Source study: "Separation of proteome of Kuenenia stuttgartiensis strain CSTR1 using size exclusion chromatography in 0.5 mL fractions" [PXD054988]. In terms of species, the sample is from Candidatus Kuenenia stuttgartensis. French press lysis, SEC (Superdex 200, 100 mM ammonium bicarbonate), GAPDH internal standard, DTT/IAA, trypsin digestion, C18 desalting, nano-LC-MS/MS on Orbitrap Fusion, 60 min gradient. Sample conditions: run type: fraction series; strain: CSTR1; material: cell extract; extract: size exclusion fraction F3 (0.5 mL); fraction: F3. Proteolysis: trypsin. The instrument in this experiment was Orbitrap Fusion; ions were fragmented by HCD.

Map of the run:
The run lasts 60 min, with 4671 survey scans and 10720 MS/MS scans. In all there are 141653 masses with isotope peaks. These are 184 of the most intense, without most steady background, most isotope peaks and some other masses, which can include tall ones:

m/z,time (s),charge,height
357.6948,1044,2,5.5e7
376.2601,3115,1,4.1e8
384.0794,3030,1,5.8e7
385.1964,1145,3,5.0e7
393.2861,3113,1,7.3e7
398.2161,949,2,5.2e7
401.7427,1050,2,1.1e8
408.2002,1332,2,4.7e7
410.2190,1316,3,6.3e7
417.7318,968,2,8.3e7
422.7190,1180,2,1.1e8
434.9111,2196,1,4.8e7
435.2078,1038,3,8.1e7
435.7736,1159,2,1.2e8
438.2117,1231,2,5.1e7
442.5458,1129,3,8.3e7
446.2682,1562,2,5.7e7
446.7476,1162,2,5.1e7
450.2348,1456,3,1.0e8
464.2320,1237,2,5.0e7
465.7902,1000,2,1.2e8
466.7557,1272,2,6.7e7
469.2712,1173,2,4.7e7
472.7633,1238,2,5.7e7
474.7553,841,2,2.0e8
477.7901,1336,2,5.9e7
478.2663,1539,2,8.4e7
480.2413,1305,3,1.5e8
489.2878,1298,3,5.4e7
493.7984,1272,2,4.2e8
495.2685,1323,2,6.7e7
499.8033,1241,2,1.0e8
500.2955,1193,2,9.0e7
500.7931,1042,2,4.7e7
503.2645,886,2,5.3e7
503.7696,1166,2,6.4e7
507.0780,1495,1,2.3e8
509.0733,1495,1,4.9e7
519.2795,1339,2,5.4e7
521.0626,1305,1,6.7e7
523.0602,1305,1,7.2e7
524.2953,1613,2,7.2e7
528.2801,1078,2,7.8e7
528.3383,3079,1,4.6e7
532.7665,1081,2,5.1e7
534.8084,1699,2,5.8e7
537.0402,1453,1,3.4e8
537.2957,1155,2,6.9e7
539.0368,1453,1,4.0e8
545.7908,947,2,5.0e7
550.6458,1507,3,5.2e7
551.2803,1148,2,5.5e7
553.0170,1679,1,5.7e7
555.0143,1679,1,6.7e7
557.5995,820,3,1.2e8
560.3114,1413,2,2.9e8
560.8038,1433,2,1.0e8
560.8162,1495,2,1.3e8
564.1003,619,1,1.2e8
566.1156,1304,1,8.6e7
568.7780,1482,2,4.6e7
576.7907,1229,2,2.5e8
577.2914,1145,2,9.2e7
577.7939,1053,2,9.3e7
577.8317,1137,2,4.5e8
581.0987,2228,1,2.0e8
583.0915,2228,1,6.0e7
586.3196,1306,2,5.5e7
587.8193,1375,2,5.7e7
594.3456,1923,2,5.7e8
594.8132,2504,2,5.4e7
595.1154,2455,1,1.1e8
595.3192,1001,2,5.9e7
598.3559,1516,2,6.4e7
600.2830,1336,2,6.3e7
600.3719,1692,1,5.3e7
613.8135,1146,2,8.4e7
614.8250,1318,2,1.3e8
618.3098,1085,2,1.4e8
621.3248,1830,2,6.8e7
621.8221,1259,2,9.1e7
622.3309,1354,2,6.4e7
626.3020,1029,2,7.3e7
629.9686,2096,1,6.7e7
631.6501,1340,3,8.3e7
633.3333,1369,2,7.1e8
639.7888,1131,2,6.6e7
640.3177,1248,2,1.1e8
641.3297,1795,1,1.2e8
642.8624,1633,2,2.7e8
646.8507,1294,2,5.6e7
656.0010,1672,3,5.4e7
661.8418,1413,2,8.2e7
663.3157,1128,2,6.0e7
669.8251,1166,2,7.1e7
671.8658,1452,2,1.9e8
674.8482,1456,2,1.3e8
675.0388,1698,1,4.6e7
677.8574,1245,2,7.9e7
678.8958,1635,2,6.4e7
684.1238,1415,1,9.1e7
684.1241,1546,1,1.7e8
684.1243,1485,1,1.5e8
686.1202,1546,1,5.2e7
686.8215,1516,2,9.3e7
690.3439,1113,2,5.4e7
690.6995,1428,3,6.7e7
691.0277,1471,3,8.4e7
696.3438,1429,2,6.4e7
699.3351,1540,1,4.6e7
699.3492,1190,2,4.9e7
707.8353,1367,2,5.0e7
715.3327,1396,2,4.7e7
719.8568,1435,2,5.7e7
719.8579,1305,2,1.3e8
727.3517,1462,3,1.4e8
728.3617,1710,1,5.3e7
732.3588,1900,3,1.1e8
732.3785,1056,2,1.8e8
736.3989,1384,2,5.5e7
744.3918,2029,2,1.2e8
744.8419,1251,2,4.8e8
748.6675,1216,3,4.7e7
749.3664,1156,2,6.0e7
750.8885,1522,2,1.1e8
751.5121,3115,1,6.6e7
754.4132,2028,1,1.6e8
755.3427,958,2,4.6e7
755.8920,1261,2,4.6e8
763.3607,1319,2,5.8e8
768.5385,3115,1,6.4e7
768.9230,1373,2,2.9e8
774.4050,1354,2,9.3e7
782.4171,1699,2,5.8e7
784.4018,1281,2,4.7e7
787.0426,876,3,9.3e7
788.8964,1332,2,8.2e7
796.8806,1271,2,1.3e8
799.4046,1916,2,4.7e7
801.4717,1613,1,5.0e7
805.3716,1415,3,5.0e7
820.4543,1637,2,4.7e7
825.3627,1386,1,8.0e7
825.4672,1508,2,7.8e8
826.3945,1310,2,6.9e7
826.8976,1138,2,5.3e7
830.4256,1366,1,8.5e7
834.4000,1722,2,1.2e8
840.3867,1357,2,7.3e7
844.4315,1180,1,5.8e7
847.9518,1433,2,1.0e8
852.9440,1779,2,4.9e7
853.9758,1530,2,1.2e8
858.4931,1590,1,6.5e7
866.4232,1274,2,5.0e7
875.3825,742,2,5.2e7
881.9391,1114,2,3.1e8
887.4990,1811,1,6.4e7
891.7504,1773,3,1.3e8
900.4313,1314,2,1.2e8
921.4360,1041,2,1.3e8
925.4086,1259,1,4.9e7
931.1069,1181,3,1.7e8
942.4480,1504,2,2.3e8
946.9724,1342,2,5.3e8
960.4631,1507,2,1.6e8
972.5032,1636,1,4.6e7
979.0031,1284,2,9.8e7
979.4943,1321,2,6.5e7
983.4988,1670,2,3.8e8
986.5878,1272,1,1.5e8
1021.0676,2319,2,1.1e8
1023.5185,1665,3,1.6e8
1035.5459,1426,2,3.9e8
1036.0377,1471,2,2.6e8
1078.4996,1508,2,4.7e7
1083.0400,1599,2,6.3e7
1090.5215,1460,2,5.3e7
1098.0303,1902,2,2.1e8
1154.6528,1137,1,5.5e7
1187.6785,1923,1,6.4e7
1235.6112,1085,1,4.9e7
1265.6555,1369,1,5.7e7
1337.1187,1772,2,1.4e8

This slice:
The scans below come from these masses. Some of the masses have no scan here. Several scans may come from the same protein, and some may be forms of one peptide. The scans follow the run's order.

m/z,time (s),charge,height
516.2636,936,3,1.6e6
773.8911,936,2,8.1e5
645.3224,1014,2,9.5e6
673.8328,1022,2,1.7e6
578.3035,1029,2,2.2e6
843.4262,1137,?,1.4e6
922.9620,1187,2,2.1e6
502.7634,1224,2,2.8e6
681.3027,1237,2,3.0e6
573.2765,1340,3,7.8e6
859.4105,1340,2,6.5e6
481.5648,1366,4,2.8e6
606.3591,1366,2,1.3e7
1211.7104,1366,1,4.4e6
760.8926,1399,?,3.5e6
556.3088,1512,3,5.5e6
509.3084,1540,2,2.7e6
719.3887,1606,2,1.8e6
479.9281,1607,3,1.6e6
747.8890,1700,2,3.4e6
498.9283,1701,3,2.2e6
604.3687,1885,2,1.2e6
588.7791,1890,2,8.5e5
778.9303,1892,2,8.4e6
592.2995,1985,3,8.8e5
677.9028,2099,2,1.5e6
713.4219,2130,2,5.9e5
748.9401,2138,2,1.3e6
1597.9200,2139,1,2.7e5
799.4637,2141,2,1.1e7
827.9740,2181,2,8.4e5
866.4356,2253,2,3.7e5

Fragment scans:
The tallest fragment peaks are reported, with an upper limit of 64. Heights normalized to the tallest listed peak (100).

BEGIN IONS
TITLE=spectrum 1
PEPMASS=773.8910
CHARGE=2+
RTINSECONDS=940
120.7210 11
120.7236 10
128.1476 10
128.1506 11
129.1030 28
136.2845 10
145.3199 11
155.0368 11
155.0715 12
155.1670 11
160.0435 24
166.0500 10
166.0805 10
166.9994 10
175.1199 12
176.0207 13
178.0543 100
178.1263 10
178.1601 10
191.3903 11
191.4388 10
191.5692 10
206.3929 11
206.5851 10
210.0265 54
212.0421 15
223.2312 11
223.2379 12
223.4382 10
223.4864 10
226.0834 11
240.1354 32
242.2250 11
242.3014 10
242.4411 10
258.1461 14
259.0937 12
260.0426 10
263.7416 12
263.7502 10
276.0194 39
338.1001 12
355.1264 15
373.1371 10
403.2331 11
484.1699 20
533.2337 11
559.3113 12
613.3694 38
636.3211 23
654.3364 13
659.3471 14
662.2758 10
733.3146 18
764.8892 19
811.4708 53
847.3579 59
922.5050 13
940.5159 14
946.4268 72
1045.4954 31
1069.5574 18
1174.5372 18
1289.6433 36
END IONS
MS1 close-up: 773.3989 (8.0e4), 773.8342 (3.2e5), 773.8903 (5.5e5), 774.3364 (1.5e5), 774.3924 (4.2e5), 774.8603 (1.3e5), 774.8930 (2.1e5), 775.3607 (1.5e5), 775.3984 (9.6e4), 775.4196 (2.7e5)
Ranking:
* EKGYEEPTPIQQK (almost certain, 99%)
Fragment assignments: y3 403.2331, y5 613.3694, y7 811.4708, y8 940.5159, y9 1069.5574, y11 1289.6433, b2 258.1461, y1-H2O 129.1030, y8-H2O 922.5050, y11-H2O++ 636.3211, b2-H2O 240.1354, precursor-H2O++ 764.8892

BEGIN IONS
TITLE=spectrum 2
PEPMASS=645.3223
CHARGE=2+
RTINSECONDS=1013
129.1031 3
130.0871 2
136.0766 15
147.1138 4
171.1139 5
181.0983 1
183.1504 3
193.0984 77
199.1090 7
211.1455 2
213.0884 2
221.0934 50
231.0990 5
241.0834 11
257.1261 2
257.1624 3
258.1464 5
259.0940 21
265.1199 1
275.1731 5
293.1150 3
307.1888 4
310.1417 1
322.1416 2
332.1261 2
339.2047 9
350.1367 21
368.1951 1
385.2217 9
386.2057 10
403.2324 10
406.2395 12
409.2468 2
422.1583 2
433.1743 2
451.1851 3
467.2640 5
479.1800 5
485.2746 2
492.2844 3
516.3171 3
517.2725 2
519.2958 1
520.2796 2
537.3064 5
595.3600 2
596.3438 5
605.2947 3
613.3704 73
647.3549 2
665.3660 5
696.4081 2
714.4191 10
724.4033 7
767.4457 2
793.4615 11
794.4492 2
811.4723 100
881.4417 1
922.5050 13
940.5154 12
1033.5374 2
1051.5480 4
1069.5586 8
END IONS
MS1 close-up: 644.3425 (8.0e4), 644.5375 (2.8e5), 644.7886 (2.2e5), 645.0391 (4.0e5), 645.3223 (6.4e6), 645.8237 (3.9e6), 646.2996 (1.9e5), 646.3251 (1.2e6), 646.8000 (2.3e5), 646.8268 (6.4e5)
Relative to scan 1, this peptide measures about 257.14 Da lighter. The peaks in common include that scan's y3, y5, y7, y8 and y9.
Ranking:
* GYEEPTPIQQK (almost certain, 99%)
Fragment assignments: y1 147.1138, y2 275.1731, y3 403.2324, y4 516.3171, y5 613.3704, y5++ 307.1888, y6 714.4191, y7 811.4723, y7++ 406.2395, y8 940.5154, y9 1069.5586, b2 221.0934, b3 350.1367, b4 479.1800, y1-H2O 129.1031, y1-NH3 130.0871, y2-H2O 257.1624, y2-NH3 258.1464, y3-H2O 385.2217, y3-NH3 386.2057, y5-NH3 596.3438, y6-H2O 696.4081, y7-H2O 793.4615, y7-NH3 794.4492, y8-H2O 922.5050, y9-H2O 1051.5480, b3-H2O 332.1261, a2 193.0984, a3 322.1416, a4 451.1851, int(PT-CO) 171.1139, int(PT-H2O) 181.0983, int(PI-CO) 183.1504, int(PT) 199.1090, int(PI) 211.1455, int(EE-CO) 231.0990, int(EE-H2O) 241.0834, int(QQ) 257.1261, int(EE) 259.0940, int(YE-CO) 265.1199, int(YE) 293.1150, int(PIQ) 339.2047, int(PTPI) 409.2468, int(YEE) 422.1583, int(PIQQ) 467.2640, int(PTPIQ) 537.3064, int(PTPIQQ) 665.3660, imm(Y) 136.0766

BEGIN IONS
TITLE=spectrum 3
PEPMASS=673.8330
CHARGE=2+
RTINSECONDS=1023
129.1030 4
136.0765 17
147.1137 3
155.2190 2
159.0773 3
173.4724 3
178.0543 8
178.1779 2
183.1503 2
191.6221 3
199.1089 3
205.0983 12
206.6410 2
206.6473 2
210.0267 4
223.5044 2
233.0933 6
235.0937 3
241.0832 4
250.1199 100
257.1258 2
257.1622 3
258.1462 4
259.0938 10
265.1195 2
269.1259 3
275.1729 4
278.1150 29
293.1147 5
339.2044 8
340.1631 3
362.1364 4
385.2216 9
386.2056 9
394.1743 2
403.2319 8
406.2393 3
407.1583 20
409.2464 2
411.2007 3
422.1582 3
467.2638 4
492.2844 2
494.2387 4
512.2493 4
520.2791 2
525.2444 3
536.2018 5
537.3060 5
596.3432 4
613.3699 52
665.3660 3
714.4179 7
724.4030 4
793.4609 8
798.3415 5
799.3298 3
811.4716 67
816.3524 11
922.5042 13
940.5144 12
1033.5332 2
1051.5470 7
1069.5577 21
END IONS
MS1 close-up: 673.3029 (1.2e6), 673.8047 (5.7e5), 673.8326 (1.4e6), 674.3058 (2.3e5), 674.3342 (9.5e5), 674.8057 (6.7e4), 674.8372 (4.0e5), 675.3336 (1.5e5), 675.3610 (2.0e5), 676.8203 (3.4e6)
Against scan 2, the neutral mass is about 57.02 Da heavier. Shared peaks include that scan's y2, y3, y5, y6, y7, y7++, y8 and y9. Shifted by that mass: that scan's b2 to 278.1150, b3 to 407.1583, b4 to 536.2018.
Ranking:
* [+57.0215]-GYEEPTPIQQK (more likely than not, 70%)
Fragment assignments: y1 147.1137, y2 275.1729, y3 403.2319, y5 613.3699, y6 714.4179, y7 811.4716, y7++ 406.2393, y8 940.5144, y9 1069.5577, b2 278.1150, b3 407.1583, b4 536.2018, y1-H2O 129.1030, y2-H2O 257.1622, y2-NH3 258.1462, y3-H2O 385.2216, y3-NH3 386.2056, y5-NH3 596.3432, y7-H2O 793.4609, y8-H2O 922.5042, y9-H2O 1051.5470, a2 250.1199, int(PT) 199.1089, int(EE-H2O) 241.0832, int(QQ) 257.1258, int(EE) 259.0938, int(YE-CO) 265.1195, int(YE) 293.1147, int(PIQ) 339.2044, int(PTPI) 409.2464, int(YEE) 422.1582, int(PIQQ) 467.2638, int(PTPIQ) 537.3060, int(PTPIQQ) 665.3660, imm(Y) 136.0765

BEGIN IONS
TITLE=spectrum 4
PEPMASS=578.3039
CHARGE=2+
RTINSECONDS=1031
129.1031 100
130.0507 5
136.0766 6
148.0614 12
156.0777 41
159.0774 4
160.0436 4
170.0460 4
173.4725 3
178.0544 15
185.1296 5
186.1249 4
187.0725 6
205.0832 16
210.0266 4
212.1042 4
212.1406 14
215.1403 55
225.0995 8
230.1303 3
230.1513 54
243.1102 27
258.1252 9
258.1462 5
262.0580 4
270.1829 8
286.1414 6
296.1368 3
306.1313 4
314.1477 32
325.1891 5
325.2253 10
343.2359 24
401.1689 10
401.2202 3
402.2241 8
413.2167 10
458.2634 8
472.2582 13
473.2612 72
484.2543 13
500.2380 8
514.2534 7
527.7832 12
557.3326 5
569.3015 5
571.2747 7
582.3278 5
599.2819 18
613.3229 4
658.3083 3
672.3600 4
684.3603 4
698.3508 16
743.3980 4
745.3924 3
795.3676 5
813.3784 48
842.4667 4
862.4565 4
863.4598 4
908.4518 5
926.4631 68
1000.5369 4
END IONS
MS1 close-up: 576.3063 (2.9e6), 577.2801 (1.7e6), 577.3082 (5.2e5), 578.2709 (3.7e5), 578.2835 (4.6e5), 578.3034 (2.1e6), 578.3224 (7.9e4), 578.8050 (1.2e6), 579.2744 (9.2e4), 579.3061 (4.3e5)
Ranking:
* TKIDVDAVASH (almost certain, 99%)
Fragment assignments: y1 156.0777, y2 243.1102, y3 314.1477, y4 413.2167, y5 484.2543, y6 599.2819, y7 698.3508, y8 813.3784, y9 926.4631, y10++ 527.7832, b2 230.1513, b3 343.2359, b4 458.2634, b5 557.3326, b6 672.3600, b7 743.3980, b8 842.4667, b10 1000.5369, y2-H2O 225.0995, y3-H2O 296.1368, y8-H2O 795.3676, y9-H2O 908.4518, b2-H2O 212.1406, b3-H2O 325.2253, precursor-H2O++ 569.3015, int(AS) 159.0774, int(DA) 187.0725, int(VAS) 258.1462, int(VDA) 286.1414, int(DVDA) 401.1689

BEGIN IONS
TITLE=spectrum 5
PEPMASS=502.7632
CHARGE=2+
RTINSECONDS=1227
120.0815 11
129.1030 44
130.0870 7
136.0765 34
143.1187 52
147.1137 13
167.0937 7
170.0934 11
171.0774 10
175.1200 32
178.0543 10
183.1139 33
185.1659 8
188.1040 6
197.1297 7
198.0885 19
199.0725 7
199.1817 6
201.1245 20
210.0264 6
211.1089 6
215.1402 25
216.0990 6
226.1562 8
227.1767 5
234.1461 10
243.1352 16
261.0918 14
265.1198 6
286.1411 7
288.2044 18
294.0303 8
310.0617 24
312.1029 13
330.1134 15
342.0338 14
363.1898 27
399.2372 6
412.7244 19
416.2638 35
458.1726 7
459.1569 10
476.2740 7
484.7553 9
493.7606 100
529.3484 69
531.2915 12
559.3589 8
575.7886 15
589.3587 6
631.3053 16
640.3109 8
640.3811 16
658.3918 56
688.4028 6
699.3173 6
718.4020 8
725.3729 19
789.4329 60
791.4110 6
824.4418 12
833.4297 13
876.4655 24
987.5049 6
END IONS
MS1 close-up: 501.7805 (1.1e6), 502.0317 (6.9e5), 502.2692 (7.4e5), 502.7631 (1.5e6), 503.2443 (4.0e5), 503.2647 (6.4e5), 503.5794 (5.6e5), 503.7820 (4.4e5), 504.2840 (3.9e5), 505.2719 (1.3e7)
Ranking:
* QSMELQLR (almost certain, 99%)
Fragment assignments: y1 175.1200, y2 288.2044, y3 416.2638, y4 529.3484, y5 658.3918, y6 789.4329, y7 876.4655, b2 216.0990, y3-NH3 399.2372, y5-H2O 640.3811, b2-H2O 198.0885, b2-NH3 199.0725, b3-NH3 330.1134, b4-H2O 458.1726, b4-NH3 459.1569, b6-H2O 699.3173, a2 188.1040, precursor-H2O++ 493.7606, int(EL-CO) 215.1402, int(EL) 243.1352, int(ME) 261.0918

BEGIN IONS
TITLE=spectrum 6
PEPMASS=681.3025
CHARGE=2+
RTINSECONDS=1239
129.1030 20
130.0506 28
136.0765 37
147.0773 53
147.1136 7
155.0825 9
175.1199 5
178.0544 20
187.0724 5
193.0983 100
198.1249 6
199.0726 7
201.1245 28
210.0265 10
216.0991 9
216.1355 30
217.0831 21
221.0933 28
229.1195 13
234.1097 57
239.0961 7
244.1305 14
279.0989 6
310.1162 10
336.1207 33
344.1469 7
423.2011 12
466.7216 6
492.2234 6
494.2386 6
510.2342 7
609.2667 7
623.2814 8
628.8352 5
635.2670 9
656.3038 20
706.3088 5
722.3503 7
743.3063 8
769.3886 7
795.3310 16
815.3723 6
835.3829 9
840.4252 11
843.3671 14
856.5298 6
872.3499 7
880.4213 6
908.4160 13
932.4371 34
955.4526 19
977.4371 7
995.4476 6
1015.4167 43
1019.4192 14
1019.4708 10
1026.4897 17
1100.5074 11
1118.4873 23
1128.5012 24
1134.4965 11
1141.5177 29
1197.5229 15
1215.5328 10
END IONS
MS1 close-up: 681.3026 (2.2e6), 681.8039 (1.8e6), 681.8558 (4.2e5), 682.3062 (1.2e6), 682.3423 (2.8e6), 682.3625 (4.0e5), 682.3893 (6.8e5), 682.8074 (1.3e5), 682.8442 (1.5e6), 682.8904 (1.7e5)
Ranking:
* GYDADALHGDISQ (almost certain, 99%)
Fragment assignments: y1 147.0773, y2 234.1097, y6 656.3038, y7 769.3886, y8 840.4252, y9 955.4526, y10 1026.4897, y11 1141.5177, b2 221.0933, b3 336.1207, b7 706.3088, b8 843.3671, b10 1015.4167, b11 1128.5012, b12 1215.5328, y1-NH3 130.0506, y2-H2O 216.0991, y2-NH3 217.0831, b12-H2O 1197.5229, a2 193.0983, a8 815.3723, a11 1100.5074, int(DA) 187.0724, int(IS) 201.1245, int(DI) 229.1195, int(YD) 279.0989, int(HGD) 310.1162, int(LHGD) 423.2011, imm(Y) 136.0765

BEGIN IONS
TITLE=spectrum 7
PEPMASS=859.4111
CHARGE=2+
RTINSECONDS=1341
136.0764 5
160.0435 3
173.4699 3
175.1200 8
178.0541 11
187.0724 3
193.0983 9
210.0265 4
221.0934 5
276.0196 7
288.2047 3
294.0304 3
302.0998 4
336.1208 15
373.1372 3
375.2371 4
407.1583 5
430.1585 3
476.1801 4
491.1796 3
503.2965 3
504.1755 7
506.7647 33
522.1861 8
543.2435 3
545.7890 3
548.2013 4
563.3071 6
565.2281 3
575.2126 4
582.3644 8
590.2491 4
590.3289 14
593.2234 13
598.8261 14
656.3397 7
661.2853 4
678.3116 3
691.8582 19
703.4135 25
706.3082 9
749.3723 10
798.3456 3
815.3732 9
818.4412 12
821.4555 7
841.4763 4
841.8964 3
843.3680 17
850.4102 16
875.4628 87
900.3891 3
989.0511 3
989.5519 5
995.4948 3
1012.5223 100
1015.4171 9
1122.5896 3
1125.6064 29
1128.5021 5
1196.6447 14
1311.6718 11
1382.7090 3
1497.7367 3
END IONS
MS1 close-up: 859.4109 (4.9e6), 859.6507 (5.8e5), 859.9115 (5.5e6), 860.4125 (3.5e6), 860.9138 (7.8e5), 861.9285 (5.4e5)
Compared with scan 6, the neutral mass is about 356.22 Da heavier. The peaks in common include scan 6's b2, b3, b7, b8, b10 and b11. Shifted by that mass: scan 6's y1 to 503.2965 (y4 here), y2 to 590.3289 (y5 here), y6 to 1012.5223 (y9 here), y7 to 1125.6064 (y10 here), y8 to 1196.6447 (y11 here).
Ranking:
* GYDADALHGDISQSLR (almost certain, 99%)
Fragment assignments: y1 175.1200, y2 288.2047, y3 375.2371, y4 503.2965, y5 590.3289, y6 703.4135, y7 818.4412, y8 875.4628, y9 1012.5223, y9++ 506.7647, y10 1125.6064, y10++ 563.3071, y11 1196.6447, y11++ 598.8261, y12 1311.6718, y12++ 656.3397, y13 1382.7090, y13++ 691.8582, y14 1497.7367, y14++ 749.3723, b2 221.0934, b3 336.1208, b4 407.1583, b5 522.1861, b6 593.2234, b7 706.3082, b8 843.3680, b9 900.3891, b10 1015.4171, b11 1128.5021, y9-NH3 995.4948, b5-H2O 504.1755, b6-H2O 575.2126, a2 193.0983, a6 565.2281, a7 678.3116, a8 815.3732, precursor-H2O++ 850.4102, int(DA) 187.0724, int(DAD) 302.0998, int(DADA) 373.1372, imm(Y) 136.0764

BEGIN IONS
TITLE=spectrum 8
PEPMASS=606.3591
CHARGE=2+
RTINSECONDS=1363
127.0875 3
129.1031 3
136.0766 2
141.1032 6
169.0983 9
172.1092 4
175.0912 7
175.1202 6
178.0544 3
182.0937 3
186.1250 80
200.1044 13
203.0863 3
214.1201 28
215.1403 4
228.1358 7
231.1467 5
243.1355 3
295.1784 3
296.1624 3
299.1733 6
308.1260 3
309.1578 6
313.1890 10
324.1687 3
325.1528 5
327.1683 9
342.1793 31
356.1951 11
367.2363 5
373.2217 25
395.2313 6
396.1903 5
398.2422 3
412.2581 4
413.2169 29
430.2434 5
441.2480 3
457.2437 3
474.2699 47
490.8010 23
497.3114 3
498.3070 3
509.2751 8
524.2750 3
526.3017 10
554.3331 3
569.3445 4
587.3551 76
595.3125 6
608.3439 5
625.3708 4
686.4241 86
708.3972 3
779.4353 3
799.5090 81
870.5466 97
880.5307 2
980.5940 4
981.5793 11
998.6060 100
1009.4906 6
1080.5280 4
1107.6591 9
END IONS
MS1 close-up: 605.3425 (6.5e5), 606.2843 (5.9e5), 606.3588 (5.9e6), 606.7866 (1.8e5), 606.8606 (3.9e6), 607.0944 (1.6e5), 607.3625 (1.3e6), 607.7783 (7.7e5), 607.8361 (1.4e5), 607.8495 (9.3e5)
Ranking:
* NVQALVLTPTR (almost certain, 99%)
Fragment assignments: y1 175.1202, y3 373.2217, y4 474.2699, y5 587.3551, y6 686.4241, y7 799.5090, y8 870.5466, y9 998.6060, b2 214.1201, b3 342.1793, b4 413.2169, b5 526.3017, b6 625.3708, y3-NH3 356.1951, y4-NH3 457.2437, y5-H2O 569.3445, y9-H2O 980.5940, y9-NH3 981.5793, y9-H2O++ 490.8010, b3-H2O 324.1687, b3-NH3 325.1528, b4-NH3 396.1903, b5-NH3 509.2751, b6-NH3 608.3439, a2 186.1250, a5 498.3070, int(QA-CO) 172.1092, int(QA) 200.1044, int(LT) 215.1403, int(VQ) 228.1358, int(VQA) 299.1733, int(QAL) 313.1890, int(VQAL) 412.2581

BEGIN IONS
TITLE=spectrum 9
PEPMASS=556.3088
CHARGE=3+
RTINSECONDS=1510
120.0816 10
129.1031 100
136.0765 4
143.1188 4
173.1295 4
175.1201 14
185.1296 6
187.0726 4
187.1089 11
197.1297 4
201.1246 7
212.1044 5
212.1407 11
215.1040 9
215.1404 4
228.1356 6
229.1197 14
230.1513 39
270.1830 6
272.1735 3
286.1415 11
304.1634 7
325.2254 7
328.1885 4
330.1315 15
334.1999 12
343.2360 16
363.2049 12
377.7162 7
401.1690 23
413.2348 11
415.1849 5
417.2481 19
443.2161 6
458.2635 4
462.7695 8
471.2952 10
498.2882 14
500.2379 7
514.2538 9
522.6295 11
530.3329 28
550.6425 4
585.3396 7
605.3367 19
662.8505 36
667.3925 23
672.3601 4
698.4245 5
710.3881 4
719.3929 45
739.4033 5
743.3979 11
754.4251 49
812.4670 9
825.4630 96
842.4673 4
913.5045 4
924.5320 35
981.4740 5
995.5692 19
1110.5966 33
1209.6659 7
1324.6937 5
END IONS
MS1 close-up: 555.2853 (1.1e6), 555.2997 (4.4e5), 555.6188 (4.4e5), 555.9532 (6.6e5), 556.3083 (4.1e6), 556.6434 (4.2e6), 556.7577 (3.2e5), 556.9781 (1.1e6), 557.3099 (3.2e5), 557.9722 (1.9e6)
Relative to scan 4, the neutral mass is about 511.31 Da heavier. The peaks in common include that scan's b2, b3, b4, b6, b7 and b8. Moved by the same mass: scan 4's y1 to 667.3925 (y5 here), y2 to 754.4251 (y6 here), y3 to 825.4630 (y7 here), y4 to 924.5320 (y8 here), y5 to 995.5692 (y9 here).
Ranking:
* TKIDVDAVASHLIER (almost certain, 99%)
Fragment assignments: y1 175.1201, y2 304.1634, y3 417.2481, y4 530.3329, y5 667.3925, y5++ 334.1999, y6 754.4251, y6++ 377.7162, y7 825.4630, y7++ 413.2348, y8 924.5320, y8++ 462.7695, y9 995.5692, y9++ 498.2882, y10 1110.5966, y11 1209.6659, y11++ 605.3367, y12 1324.6937, y12++ 662.8505, y13++ 719.3929, y14+++ 522.6295, b2 230.1513, b3 343.2360, b4 458.2635, b6 672.3601, b7 743.3979, b8 842.4673, b9 913.5045, y13-H2O++ 710.3881, b2-H2O 212.1407, b3-H2O 325.2254, precursor-NH3+++ 550.6425, int(DA) 187.0726, int(DV-CO) 187.1089, int(ID-CO) 201.1246, int(DV) 215.1040, int(ID) 229.1197, int(VDA) 286.1415, int(IDV) 328.1885, int(DVD) 330.1315, int(DVDA) 401.1690, int(IDVD) 443.2161

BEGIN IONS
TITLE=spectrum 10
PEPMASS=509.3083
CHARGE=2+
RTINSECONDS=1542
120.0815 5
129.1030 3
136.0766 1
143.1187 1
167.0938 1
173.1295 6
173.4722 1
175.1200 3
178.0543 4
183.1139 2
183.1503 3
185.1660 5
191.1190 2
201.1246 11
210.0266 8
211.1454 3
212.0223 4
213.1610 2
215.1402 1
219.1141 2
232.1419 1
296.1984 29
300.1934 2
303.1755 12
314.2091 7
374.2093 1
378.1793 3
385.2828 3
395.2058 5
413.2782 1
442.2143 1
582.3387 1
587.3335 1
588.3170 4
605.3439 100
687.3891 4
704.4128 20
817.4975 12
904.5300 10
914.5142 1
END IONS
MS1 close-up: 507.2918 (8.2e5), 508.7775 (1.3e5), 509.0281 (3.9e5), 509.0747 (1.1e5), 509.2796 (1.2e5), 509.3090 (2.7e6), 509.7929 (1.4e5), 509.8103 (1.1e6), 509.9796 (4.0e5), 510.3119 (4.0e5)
Ranking:
* LSIVPIYGR (almost certain, 99%)
Fragment assignments: y1 175.1200, y2 232.1419, y3 395.2058, y5 605.3439, y5++ 303.1755, y6 704.4128, y7 817.4975, y8 904.5300, b2 201.1246, b3 314.2091, b4 413.2782, y3-NH3 378.1793, y5-NH3 588.3170, y6-NH3 687.3891, b2-H2O 183.1139, b3-H2O 296.1984, a2 173.1295, a4 385.2828, int(PI-CO) 183.1503, int(IV-CO) 185.1660, int(PI) 211.1454, int(IV) 213.1610, int(SIV) 300.1934, int(PIY) 374.2093, imm(Y) 136.0766

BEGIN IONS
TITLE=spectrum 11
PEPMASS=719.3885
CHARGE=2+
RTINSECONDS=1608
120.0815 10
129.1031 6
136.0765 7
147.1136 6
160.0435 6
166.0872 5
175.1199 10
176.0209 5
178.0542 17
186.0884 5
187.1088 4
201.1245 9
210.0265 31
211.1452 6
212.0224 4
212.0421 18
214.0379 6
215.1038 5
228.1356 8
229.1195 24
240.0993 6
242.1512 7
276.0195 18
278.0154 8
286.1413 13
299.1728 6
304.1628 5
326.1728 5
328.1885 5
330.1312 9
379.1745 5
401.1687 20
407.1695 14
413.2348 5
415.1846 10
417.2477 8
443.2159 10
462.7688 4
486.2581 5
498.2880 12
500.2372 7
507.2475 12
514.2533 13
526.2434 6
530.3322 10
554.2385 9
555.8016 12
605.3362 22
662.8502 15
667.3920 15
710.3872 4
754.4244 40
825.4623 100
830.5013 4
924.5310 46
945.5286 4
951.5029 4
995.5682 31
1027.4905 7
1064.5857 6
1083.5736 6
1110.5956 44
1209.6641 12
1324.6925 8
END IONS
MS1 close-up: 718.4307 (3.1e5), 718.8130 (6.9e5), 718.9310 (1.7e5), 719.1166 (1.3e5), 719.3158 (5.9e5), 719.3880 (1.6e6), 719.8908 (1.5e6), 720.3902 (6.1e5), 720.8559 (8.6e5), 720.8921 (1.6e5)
Relative to scan 9, this peptide measures about 229.14 Da lighter. Recurring here: scan 9's y8++, y9, y9++, y10, y11, y11++, y12 and y12++. Shifted by that mass: scan 9's b4 to 229.1195 (b2 here), b6 to 443.2159 (b4 here), b7 to 514.2533 (b5 here).
Ranking:
* IDVDAVASHLIER (almost certain, 99%)
Fragment assignments: y1 175.1199, y2 304.1628, y3 417.2477, y4 530.3322, y5 667.3920, y6 754.4244, y7 825.4623, y7++ 413.2348, y8 924.5310, y8++ 462.7688, y9 995.5682, y9++ 498.2880, y10 1110.5956, y10++ 555.8016, y11 1209.6641, y11++ 605.3362, y12 1324.6925, y12++ 662.8502, b2 229.1195, b3 328.1885, b4 443.2159, b5 514.2533, a2 201.1245, a5 486.2581, precursor-H2O++ 710.3872, int(DV-CO) 187.1088, int(DV) 215.1038, int(AVA) 242.1512, int(VDA) 286.1413, int(DVD) 330.1312, int(DVDA) 401.1687

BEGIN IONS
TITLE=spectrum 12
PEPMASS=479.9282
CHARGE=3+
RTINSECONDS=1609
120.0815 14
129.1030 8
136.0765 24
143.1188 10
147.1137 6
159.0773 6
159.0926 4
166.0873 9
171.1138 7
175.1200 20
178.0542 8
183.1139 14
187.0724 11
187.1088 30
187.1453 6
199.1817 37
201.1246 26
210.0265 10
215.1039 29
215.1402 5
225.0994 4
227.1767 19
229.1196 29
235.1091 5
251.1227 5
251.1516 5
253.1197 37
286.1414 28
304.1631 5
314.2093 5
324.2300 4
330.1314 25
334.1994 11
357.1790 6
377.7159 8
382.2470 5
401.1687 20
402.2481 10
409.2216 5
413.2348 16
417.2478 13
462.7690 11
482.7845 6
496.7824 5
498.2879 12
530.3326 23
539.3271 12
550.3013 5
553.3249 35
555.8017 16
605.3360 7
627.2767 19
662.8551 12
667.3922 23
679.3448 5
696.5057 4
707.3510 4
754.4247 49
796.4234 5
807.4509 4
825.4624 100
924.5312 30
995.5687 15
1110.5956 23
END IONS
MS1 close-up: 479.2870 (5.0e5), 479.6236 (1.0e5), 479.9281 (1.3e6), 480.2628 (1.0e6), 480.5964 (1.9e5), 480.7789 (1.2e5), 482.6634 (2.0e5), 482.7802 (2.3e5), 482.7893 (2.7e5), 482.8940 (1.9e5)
The same neutral mass as scan 11, in a different charge state and at about the same time. The peaks in common include that scan's y8, y8++, y9, y9++, y10, y10++, y11++ and y12++.
Ranking:
* IDVDAVASHLIER (almost certain, 99%)
Fragment assignments: y1 175.1200, y2 304.1631, y3 417.2478, y4 530.3326, y5 667.3922, y5++ 334.1994, y6 754.4247, y6++ 377.7159, y7 825.4624, y7++ 413.2348, y8 924.5312, y8++ 462.7690, y9 995.5687, y9++ 498.2879, y10 1110.5956, y10++ 555.8017, y11++ 605.3360, y12++ 662.8551, b2 229.1196, y7-H2O 807.4509, a2 201.1246, int(AV-CO) 143.1188, int(AS) 159.0773, int(AV) 171.1138, int(DA) 187.0724, int(DV-CO) 187.1088, int(LI-CO) 199.1817, int(DV) 215.1039, int(SH) 225.0994, int(LI) 227.1767, int(HL) 251.1516, int(VDA) 286.1414, int(DVD) 330.1314, int(DAVA) 357.1790, int(DVDA) 401.1687, int(ASHL) 409.2216

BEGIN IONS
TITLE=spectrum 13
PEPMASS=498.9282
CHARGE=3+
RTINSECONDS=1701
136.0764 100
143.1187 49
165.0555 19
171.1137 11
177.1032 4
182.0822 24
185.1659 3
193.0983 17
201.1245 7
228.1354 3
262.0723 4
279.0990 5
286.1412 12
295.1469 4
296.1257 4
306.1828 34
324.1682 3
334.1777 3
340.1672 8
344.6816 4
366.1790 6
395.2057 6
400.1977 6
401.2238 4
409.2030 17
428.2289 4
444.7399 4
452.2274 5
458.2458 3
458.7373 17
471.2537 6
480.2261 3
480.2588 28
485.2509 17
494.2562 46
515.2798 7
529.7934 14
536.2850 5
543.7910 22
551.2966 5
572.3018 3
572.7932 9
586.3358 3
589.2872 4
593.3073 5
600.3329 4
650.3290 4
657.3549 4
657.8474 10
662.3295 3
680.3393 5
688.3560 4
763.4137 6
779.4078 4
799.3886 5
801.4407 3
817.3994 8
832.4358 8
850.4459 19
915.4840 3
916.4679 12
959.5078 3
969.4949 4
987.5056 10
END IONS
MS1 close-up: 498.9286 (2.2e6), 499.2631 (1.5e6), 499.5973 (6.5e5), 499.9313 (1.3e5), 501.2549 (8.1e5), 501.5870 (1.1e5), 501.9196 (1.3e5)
Ranking:
* GLDIHNLSHVINY (almost certain, 99%)
Fragment assignments: y1 182.0822, y2 296.1257, y8 959.5078, b2 171.1137, b3 286.1412, b5 536.2850, b6 650.3290, b7 763.4137, b8 850.4459, b9 987.5056, b9++ 494.2562, b10++ 543.7910, b11++ 600.3329, b12++ 657.3549, y2-NH3 279.0990, b8-H2O 832.4358, b9-H2O 969.4949, b9-H2O++ 485.2509, a2 143.1187, int(LS) 201.1245, int(NL) 228.1354, int(SHV) 324.1682, int(DIH) 366.1790, int(HNLS) 452.2274, int(DIHN) 480.2261, imm(Y) 136.0764

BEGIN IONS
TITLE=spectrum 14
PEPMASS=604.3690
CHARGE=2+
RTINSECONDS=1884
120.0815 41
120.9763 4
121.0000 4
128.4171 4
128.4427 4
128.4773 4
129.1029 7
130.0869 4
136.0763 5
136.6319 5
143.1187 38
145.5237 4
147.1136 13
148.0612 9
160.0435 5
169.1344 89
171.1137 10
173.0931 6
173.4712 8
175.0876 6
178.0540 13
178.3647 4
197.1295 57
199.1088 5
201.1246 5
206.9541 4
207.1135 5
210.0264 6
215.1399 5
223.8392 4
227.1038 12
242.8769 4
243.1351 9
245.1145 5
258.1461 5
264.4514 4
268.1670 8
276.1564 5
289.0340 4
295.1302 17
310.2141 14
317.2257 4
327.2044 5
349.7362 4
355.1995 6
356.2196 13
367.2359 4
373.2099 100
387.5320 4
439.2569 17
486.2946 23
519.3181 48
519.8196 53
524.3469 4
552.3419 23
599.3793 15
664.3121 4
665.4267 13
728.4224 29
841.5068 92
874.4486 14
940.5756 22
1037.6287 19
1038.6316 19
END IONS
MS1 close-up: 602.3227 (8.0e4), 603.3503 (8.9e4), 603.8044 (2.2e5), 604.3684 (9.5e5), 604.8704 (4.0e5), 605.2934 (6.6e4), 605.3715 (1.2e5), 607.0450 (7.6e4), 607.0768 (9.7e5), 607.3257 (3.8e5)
Ranking:
* GLPVLELLPEK (almost certain, 99%)
Fragment assignments: y1 147.1136, y2 276.1564, y3 373.2099, y4 486.2946, y5 599.3793, y6 728.4224, y7 841.5068, y8 940.5756, y9 1037.6287, y9++ 519.3181, b2 171.1137, b3 268.1670, b4 367.2359, y1-H2O 129.1029, y1-NH3 130.0869, y2-H2O 258.1461, y3-H2O 355.1995, a2 143.1187, int(PV-CO) 169.1344, int(PV) 197.1295, int(PE-CO) 199.1088, int(LE-CO) 215.1399, int(PE) 227.1038, int(LE) 243.1351, int(LPV) 310.2141, int(LEL) 356.2196, int(PVLE) 439.2569, int(PVLEL) 552.3419, int(PVLELL) 665.4267, y9++ M+1 519.8196, y9 M+1 1038.6316

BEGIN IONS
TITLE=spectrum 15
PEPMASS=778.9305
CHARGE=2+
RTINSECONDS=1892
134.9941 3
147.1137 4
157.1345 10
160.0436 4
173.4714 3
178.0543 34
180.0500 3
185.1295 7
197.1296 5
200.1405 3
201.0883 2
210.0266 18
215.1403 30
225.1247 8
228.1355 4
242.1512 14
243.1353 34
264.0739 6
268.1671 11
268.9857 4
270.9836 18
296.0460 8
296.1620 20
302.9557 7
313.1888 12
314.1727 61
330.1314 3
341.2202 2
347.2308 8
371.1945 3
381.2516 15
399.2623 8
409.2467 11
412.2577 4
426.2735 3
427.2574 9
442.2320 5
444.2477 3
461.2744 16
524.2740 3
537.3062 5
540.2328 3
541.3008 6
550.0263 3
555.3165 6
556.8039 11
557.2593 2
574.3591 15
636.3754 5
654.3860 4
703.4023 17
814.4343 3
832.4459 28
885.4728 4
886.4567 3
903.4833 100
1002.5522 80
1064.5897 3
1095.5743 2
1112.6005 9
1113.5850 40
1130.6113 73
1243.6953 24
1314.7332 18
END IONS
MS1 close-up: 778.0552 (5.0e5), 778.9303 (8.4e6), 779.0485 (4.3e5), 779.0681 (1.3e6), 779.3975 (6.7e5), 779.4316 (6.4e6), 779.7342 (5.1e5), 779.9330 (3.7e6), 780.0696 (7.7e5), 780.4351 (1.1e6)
Ranking:
* ELAIQVAEELNSLK (almost certain, 99%)
Fragment assignments: y1 147.1137, y3 347.2308, y4 461.2744, y5 574.3591, y6 703.4023, y7 832.4459, y8 903.4833, y9 1002.5522, y10 1130.6113, y11 1243.6953, y12 1314.7332, b2 243.1353, b3 314.1727, b4 427.2574, b5 555.3165, b6 654.3860, y4-NH3 444.2477, y7-H2O 814.4343, y8-H2O 885.4728, y8-NH3 886.4567, y10-H2O 1112.6005, y10-NH3 1113.5850, y10-H2O++ 556.8039, b2-H2O 225.1247, b3-H2O 296.1620, b4-H2O 409.2467, b5-H2O 537.3062, b6-H2O 636.3754, a2 215.1403, a4 399.2623, int(LA-CO) 157.1345, int(LA) 185.1295, int(QV-CO) 200.1405, int(AE) 201.0883, int(QV) 228.1355, int(IQ) 242.1512, int(AIQ) 313.1888, int(AEE) 330.1314, int(IQV) 341.2202, int(AIQV) 412.2577, int(LAIQ) 426.2735

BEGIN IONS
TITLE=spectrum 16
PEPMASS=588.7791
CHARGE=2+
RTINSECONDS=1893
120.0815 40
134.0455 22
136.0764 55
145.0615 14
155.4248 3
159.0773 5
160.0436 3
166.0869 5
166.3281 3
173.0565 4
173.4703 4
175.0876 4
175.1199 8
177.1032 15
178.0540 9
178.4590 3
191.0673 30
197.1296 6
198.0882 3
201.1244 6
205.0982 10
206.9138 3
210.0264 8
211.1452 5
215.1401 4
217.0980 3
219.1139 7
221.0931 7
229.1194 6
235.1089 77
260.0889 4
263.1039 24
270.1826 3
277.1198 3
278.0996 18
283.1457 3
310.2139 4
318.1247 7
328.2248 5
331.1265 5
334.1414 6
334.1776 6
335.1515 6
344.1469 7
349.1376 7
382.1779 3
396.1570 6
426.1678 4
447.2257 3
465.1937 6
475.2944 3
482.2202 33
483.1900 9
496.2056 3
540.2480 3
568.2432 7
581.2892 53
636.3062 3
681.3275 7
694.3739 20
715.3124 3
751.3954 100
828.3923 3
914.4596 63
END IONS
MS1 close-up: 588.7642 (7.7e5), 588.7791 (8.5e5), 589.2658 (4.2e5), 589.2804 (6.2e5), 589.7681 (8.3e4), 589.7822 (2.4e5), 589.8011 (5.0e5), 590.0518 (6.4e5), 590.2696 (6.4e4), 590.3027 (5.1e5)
Ranking:
* DFYGLVFC[+57.0215]R (almost certain, 99%)
Fragment assignments: y1 175.1199, y2 335.1515, y3 482.2202, y4 581.2892, y5 694.3739, y6 751.3954, y7 914.4596, b2 263.1039, b3 426.1678, b4 483.1900, y2-NH3 318.1247, y3-NH3 465.1937, a2 235.1089, int(YG) 221.0931, int(GLV) 270.1826, int(YGL) 334.1776, imm(F) 120.0815, imm(Y) 136.0764

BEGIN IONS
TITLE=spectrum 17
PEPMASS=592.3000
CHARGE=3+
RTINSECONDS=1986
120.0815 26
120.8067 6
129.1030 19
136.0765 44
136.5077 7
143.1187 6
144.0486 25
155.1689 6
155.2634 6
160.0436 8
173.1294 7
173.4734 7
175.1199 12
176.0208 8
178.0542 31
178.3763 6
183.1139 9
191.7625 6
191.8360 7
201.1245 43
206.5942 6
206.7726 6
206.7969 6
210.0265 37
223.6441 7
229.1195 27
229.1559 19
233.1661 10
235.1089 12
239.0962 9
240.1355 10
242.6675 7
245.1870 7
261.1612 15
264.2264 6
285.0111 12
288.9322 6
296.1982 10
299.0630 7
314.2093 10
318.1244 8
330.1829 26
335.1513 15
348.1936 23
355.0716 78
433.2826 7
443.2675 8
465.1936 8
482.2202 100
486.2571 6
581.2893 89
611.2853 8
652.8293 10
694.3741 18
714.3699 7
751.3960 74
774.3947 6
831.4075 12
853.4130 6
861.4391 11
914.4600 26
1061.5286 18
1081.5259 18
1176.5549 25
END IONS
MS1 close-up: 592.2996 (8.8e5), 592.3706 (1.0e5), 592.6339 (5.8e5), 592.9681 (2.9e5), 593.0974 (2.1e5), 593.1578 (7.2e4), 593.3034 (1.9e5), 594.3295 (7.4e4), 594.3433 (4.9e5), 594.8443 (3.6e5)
Against scan 16, the neutral mass is about 598.33 Da heavier. Recurring here: scan 16's y1, y2, y3, y4, y5, y6 and y7. Shifted by that mass: scan 16's b2 to 861.4391 (b7 here), b4 to 1081.5259 (b9 here).
Ranking:
* IDIEKDFYGLVFC[+57.0215]R (almost certain, 99%)
Fragment assignments: y1 175.1199, y2 335.1513, y3 482.2202, y4 581.2893, y5 694.3741, y6 751.3960, y7 914.4600, y8 1061.5286, y9 1176.5549, y10++ 652.8293, y13++ 831.4075, b2 229.1195, b6 714.3699, b7 861.4391, b9 1081.5259, y2-NH3 318.1244, y3-NH3 465.1936, a2 201.1245, a3 314.2093, int(DIEK) 486.2571, imm(F) 120.0815, imm(Y) 136.0765

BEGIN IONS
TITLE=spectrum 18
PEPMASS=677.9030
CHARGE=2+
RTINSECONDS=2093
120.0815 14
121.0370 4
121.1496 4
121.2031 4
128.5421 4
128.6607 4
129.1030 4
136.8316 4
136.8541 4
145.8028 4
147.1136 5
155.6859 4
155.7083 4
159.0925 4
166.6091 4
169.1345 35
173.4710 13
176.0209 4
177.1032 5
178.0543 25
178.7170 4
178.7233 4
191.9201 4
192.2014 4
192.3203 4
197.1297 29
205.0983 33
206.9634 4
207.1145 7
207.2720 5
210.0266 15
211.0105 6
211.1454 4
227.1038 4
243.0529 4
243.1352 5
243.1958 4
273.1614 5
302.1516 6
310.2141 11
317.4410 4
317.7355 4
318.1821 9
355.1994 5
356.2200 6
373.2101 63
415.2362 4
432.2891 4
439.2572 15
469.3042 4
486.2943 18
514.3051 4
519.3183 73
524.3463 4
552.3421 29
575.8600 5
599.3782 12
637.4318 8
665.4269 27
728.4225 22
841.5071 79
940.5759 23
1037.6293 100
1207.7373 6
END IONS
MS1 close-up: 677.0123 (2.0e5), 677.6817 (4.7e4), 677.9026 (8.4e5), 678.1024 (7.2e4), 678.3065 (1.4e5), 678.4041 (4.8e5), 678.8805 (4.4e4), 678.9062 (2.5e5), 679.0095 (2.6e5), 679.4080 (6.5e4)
Compared with scan 14, this peptide measures about 147.07 Da heavier. Shared peaks include scan 14's y3, y4, y5, y6, y7, y8, y9 and y9++. Moved by the same mass: scan 14's b2 to 318.1821 (b3 here), b3 to 415.2362 (b4 here), b4 to 514.3051 (b5 here).
Ranking:
* FGLPVLELLPEK (almost certain, 99%)
Fragment assignments: y1 147.1136, y3 373.2101, y4 486.2943, y5 599.3782, y6 728.4225, y7 841.5071, y8 940.5759, y9 1037.6293, y9++ 519.3183, y10++ 575.8600, y11 1207.7373, b2 205.0983, b3 318.1821, b4 415.2362, b5 514.3051, y1-H2O 129.1030, y3-H2O 355.1994, a2 177.1032, int(PV-CO) 169.1345, int(PV) 197.1297, int(LP) 211.1454, int(PE) 227.1038, int(LE) 243.1352, int(LPV) 310.2141, int(LEL) 356.2200, int(PVLE) 439.2572, int(LELL) 469.3042, int(PVLEL) 552.3421, int(PVLELL) 665.4269, imm(F) 120.0815

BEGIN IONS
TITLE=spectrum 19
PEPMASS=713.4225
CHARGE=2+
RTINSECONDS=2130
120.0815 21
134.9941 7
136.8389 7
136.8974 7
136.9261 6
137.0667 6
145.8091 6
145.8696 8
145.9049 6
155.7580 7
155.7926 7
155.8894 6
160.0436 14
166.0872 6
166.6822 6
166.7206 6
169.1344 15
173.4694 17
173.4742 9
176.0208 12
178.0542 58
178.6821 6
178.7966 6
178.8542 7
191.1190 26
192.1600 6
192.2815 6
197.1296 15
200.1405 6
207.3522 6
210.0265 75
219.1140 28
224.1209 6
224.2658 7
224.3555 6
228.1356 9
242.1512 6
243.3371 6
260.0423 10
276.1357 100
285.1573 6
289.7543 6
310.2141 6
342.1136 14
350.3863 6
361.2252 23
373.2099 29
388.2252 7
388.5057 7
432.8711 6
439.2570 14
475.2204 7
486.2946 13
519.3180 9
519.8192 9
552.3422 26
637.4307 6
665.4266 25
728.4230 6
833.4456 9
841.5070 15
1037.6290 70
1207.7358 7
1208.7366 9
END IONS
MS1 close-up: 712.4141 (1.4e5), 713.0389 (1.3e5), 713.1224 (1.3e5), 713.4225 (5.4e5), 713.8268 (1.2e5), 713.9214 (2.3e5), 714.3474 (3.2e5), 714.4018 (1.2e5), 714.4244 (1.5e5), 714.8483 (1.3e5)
Compared with scan 18, this peptide measures about 71.04 Da heavier. Shared peaks include that scan's y3, y4, y6, y7, y9, y9++ and y11. Shifted by that mass: that scan's b2 to 276.1357 (b3 here).
Ranking:
* AFGLPVLELLPEK (almost certain, 99%)
Fragment assignments: y3 373.2099, y4 486.2946, y6 728.4230, y7 841.5070, y9 1037.6290, y9++ 519.3180, y11 1207.7358, b2 219.1140, b3 276.1357, a2 191.1190, int(LPV) 310.2141, int(PVLE) 439.2570, int(PVLEL) 552.3422, int(PVLELL) 665.4266, imm(F) 120.0815, y9++ M+1 519.8192, y11 M+1 1208.7366

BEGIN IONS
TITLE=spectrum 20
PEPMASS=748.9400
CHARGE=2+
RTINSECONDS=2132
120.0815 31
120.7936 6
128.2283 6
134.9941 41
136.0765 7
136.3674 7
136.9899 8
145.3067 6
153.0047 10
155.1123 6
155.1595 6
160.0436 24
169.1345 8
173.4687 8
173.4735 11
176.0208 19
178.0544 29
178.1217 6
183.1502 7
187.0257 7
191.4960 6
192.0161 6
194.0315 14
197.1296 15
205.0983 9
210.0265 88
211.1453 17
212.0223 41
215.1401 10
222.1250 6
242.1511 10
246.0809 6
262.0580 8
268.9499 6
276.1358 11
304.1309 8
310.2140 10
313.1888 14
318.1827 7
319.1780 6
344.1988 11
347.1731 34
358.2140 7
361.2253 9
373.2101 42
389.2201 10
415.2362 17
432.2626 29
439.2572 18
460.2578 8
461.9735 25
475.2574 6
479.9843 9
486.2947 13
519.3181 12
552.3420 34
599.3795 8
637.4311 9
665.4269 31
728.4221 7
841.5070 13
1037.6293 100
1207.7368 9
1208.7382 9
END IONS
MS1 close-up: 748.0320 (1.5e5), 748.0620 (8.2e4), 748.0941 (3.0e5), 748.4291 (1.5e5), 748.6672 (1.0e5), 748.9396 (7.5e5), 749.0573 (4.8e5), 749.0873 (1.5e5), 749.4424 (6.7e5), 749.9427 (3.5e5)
Against scan 19, this peptide measures about 71.04 Da heavier. The peaks in common include scan 19's y3, y4, y6, y7, y9, y9++ and y11. Moved by the same mass: scan 19's b3 to 347.1731 (b4 here).
Ranking:
* AAFGLPVLELLPEK (almost certain, 99%)
Fragment assignments: y3 373.2101, y4 486.2947, y5 599.3795, y6 728.4221, y7 841.5070, y9 1037.6293, y9++ 519.3181, y11 1207.7368, b4 347.1731, b5 460.2578, a4 319.1780, a5 432.2626, int(AFG) 276.1358, int(LPV) 310.2140, int(FGL) 318.1827, int(AFGL) 389.2201, int(FGLP) 415.2362, int(PVLE) 439.2572, int(PVLEL) 552.3420, int(PVLELL) 665.4269, imm(F) 120.0815, y11 M+1 1208.7382

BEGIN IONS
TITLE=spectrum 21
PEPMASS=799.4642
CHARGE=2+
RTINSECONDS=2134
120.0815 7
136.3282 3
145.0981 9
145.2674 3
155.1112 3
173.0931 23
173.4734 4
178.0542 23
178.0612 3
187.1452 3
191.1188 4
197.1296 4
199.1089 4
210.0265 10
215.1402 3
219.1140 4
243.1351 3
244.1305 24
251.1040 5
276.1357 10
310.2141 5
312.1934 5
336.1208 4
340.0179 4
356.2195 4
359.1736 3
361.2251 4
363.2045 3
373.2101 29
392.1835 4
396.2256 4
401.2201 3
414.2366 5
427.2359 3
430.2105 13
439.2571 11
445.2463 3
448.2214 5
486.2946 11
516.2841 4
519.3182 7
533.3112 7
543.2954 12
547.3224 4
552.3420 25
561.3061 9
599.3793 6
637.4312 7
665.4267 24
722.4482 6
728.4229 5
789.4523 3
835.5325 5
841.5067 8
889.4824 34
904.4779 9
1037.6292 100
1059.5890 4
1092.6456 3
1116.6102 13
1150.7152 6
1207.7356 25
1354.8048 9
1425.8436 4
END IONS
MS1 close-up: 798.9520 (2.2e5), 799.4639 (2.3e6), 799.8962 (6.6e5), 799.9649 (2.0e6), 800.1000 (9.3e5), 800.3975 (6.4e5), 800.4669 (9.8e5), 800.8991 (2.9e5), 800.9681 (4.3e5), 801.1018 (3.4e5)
Against scan 20, this peptide measures about 101.05 Da heavier. The peaks in common include scan 20's y3, y4, y5, y6, y7, y9, y9++ and y11. Moved by the same mass: that scan's b4 to 448.2214 (b5 here), b5 to 561.3061 (b6 here).
Ranking:
* TAAFGLPVLELLPEK (almost certain, 99%)
Fragment assignments: y3 373.2101, y4 486.2946, y5 599.3793, y6 728.4229, y7 841.5067, y9 1037.6292, y9++ 519.3182, y10 1150.7152, y11 1207.7356, y12 1354.8048, y13 1425.8436, b2 173.0931, b3 244.1305, b5 448.2214, b6 561.3061, b5-H2O 430.2105, b6-H2O 543.2954, a2 145.0981, a6 533.3112, int(AF-CO) 191.1188, int(PV) 197.1296, int(LE-CO) 215.1402, int(AF) 219.1140, int(LE) 243.1351, int(AFG) 276.1357, int(LPV) 310.2141, int(LEL) 356.2195, int(PVLE) 439.2571, int(PVLEL) 552.3420, int(PVLELL) 665.4267, imm(F) 120.0815

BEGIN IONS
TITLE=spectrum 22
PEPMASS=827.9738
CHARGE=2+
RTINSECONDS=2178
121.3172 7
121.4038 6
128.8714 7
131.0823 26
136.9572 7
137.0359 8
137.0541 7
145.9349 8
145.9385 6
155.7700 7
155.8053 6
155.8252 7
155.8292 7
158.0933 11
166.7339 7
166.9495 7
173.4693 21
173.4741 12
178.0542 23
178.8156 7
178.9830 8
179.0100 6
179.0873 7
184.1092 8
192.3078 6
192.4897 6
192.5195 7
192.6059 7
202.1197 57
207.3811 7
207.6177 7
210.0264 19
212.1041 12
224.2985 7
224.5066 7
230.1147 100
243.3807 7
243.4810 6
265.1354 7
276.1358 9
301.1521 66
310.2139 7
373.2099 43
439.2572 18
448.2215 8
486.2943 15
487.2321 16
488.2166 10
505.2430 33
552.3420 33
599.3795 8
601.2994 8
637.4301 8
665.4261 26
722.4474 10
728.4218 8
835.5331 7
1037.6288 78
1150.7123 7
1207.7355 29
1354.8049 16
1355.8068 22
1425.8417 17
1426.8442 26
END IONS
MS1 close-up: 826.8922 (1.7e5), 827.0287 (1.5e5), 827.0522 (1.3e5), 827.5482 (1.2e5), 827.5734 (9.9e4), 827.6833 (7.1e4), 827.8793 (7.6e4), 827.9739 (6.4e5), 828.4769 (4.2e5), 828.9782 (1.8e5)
Ranking:
* [+57.0215]-TAAFGLPVLELLPEK (about even, 40%)
Fragment assignments: y3 373.2099, y4 486.2943, y5 599.3795, y6 728.4218, y9 1037.6288, y10 1150.7123, y11 1207.7355, y12 1354.8049, y13 1425.8417, b2 230.1147, b3 301.1521, b4 448.2215, b5 505.2430, b2-H2O 212.1041, b5-H2O 487.2321, a1 131.0823, a2 202.1197, int(AFG) 276.1358, int(LPV) 310.2139, int(PVLE) 439.2572, int(PVLEL) 552.3420, int(PVLELL) 665.4261, y12 M+1 1355.8068, y13 M+1 1426.8442

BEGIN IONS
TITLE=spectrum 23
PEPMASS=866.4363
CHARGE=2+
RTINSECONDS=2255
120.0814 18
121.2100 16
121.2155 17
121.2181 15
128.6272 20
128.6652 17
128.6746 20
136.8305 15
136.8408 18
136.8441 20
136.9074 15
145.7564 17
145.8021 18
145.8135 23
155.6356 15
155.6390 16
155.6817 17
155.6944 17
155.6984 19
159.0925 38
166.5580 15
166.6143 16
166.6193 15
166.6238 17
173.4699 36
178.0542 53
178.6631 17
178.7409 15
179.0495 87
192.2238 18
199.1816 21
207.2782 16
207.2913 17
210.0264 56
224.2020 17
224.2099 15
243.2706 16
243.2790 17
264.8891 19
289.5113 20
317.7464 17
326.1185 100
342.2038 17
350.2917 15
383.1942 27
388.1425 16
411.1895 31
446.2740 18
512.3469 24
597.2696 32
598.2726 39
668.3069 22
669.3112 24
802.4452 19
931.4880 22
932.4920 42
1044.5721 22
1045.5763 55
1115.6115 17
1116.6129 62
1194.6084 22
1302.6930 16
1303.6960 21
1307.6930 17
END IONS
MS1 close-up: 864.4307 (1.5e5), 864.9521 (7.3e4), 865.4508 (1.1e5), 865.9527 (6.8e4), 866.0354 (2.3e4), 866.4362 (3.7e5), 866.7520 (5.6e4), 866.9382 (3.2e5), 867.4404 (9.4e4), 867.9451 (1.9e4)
Ranking:
* IIDIEKDFYGLVFC[+57.0215] (more likely than not, 75%)
Fragment assignments: y1 179.0495, y2 326.1185, b3 342.2038, b10 1194.6084, b11 1307.6930, a2 199.1816, imm(F) 120.0814

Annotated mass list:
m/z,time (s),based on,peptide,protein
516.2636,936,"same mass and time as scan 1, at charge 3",EKGYEEPTPIQQK,DeaD
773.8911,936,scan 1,EKGYEEPTPIQQK,DeaD
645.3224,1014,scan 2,GYEEPTPIQQK,DeaD
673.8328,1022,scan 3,[+57.0215]-GYEEPTPIQQK (uncertain),"DeaD, if the peptide is right"
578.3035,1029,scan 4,TKIDVDAVASH,DeaD
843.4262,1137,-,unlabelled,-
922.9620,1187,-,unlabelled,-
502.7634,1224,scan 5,QSMELQLR,DeaD
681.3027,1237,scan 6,GYDADALHGDISQ,DeaD
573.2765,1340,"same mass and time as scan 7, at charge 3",GYDADALHGDISQSLR,DeaD
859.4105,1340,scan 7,GYDADALHGDISQSLR,DeaD
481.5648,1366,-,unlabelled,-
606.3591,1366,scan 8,NVQALVLTPTR,DeaD
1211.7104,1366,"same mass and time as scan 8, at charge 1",NVQALVLTPTR,DeaD
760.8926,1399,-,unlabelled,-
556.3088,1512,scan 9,TKIDVDAVASHLIER,DeaD
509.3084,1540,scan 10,LSIVPIYGR,DeaD
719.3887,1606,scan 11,IDVDAVASHLIER,DeaD
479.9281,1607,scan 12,IDVDAVASHLIER,DeaD
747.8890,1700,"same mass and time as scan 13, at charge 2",GLDIHNLSHVINY,DeaD
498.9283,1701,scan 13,GLDIHNLSHVINY,DeaD
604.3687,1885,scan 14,GLPVLELLPEK,DeaD
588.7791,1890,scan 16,DFYGLVFC[+57.0215]R,DeaD
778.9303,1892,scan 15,ELAIQVAEELNSLK,DeaD
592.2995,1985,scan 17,IDIEKDFYGLVFC[+57.0215]R,DeaD
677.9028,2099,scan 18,FGLPVLELLPEK,DeaD
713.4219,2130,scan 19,AFGLPVLELLPEK,DeaD
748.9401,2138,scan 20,AAFGLPVLELLPEK,DeaD
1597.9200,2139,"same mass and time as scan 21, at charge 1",TAAFGLPVLELLPEK,DeaD
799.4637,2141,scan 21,TAAFGLPVLELLPEK,DeaD
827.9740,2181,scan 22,[+57.0215]-TAAFGLPVLELLPEK (only a guess),"DeaD, if the peptide is right"
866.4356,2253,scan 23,IIDIEKDFYGLVFC[+57.0215] (uncertain),"DeaD, if the peptide is right"

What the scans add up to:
- Scans 1, 2, 4, 5, 6, 7, 8, 9, 10, 11, 12, 13, 14, 15, 16, 17, 18, 19, 20 and 21: 19 peptides of DEAD-box ATP-dependent RNA helicase RhpA (DeaD, Q1Q7A6, Kuenenia stuttgartiensis). These scans cover residues 19-31, 54-68, 71-95, 100-116, 236-280 and 304-316 of its 524 residues. Scans 3, 22 and 23 may belong here too.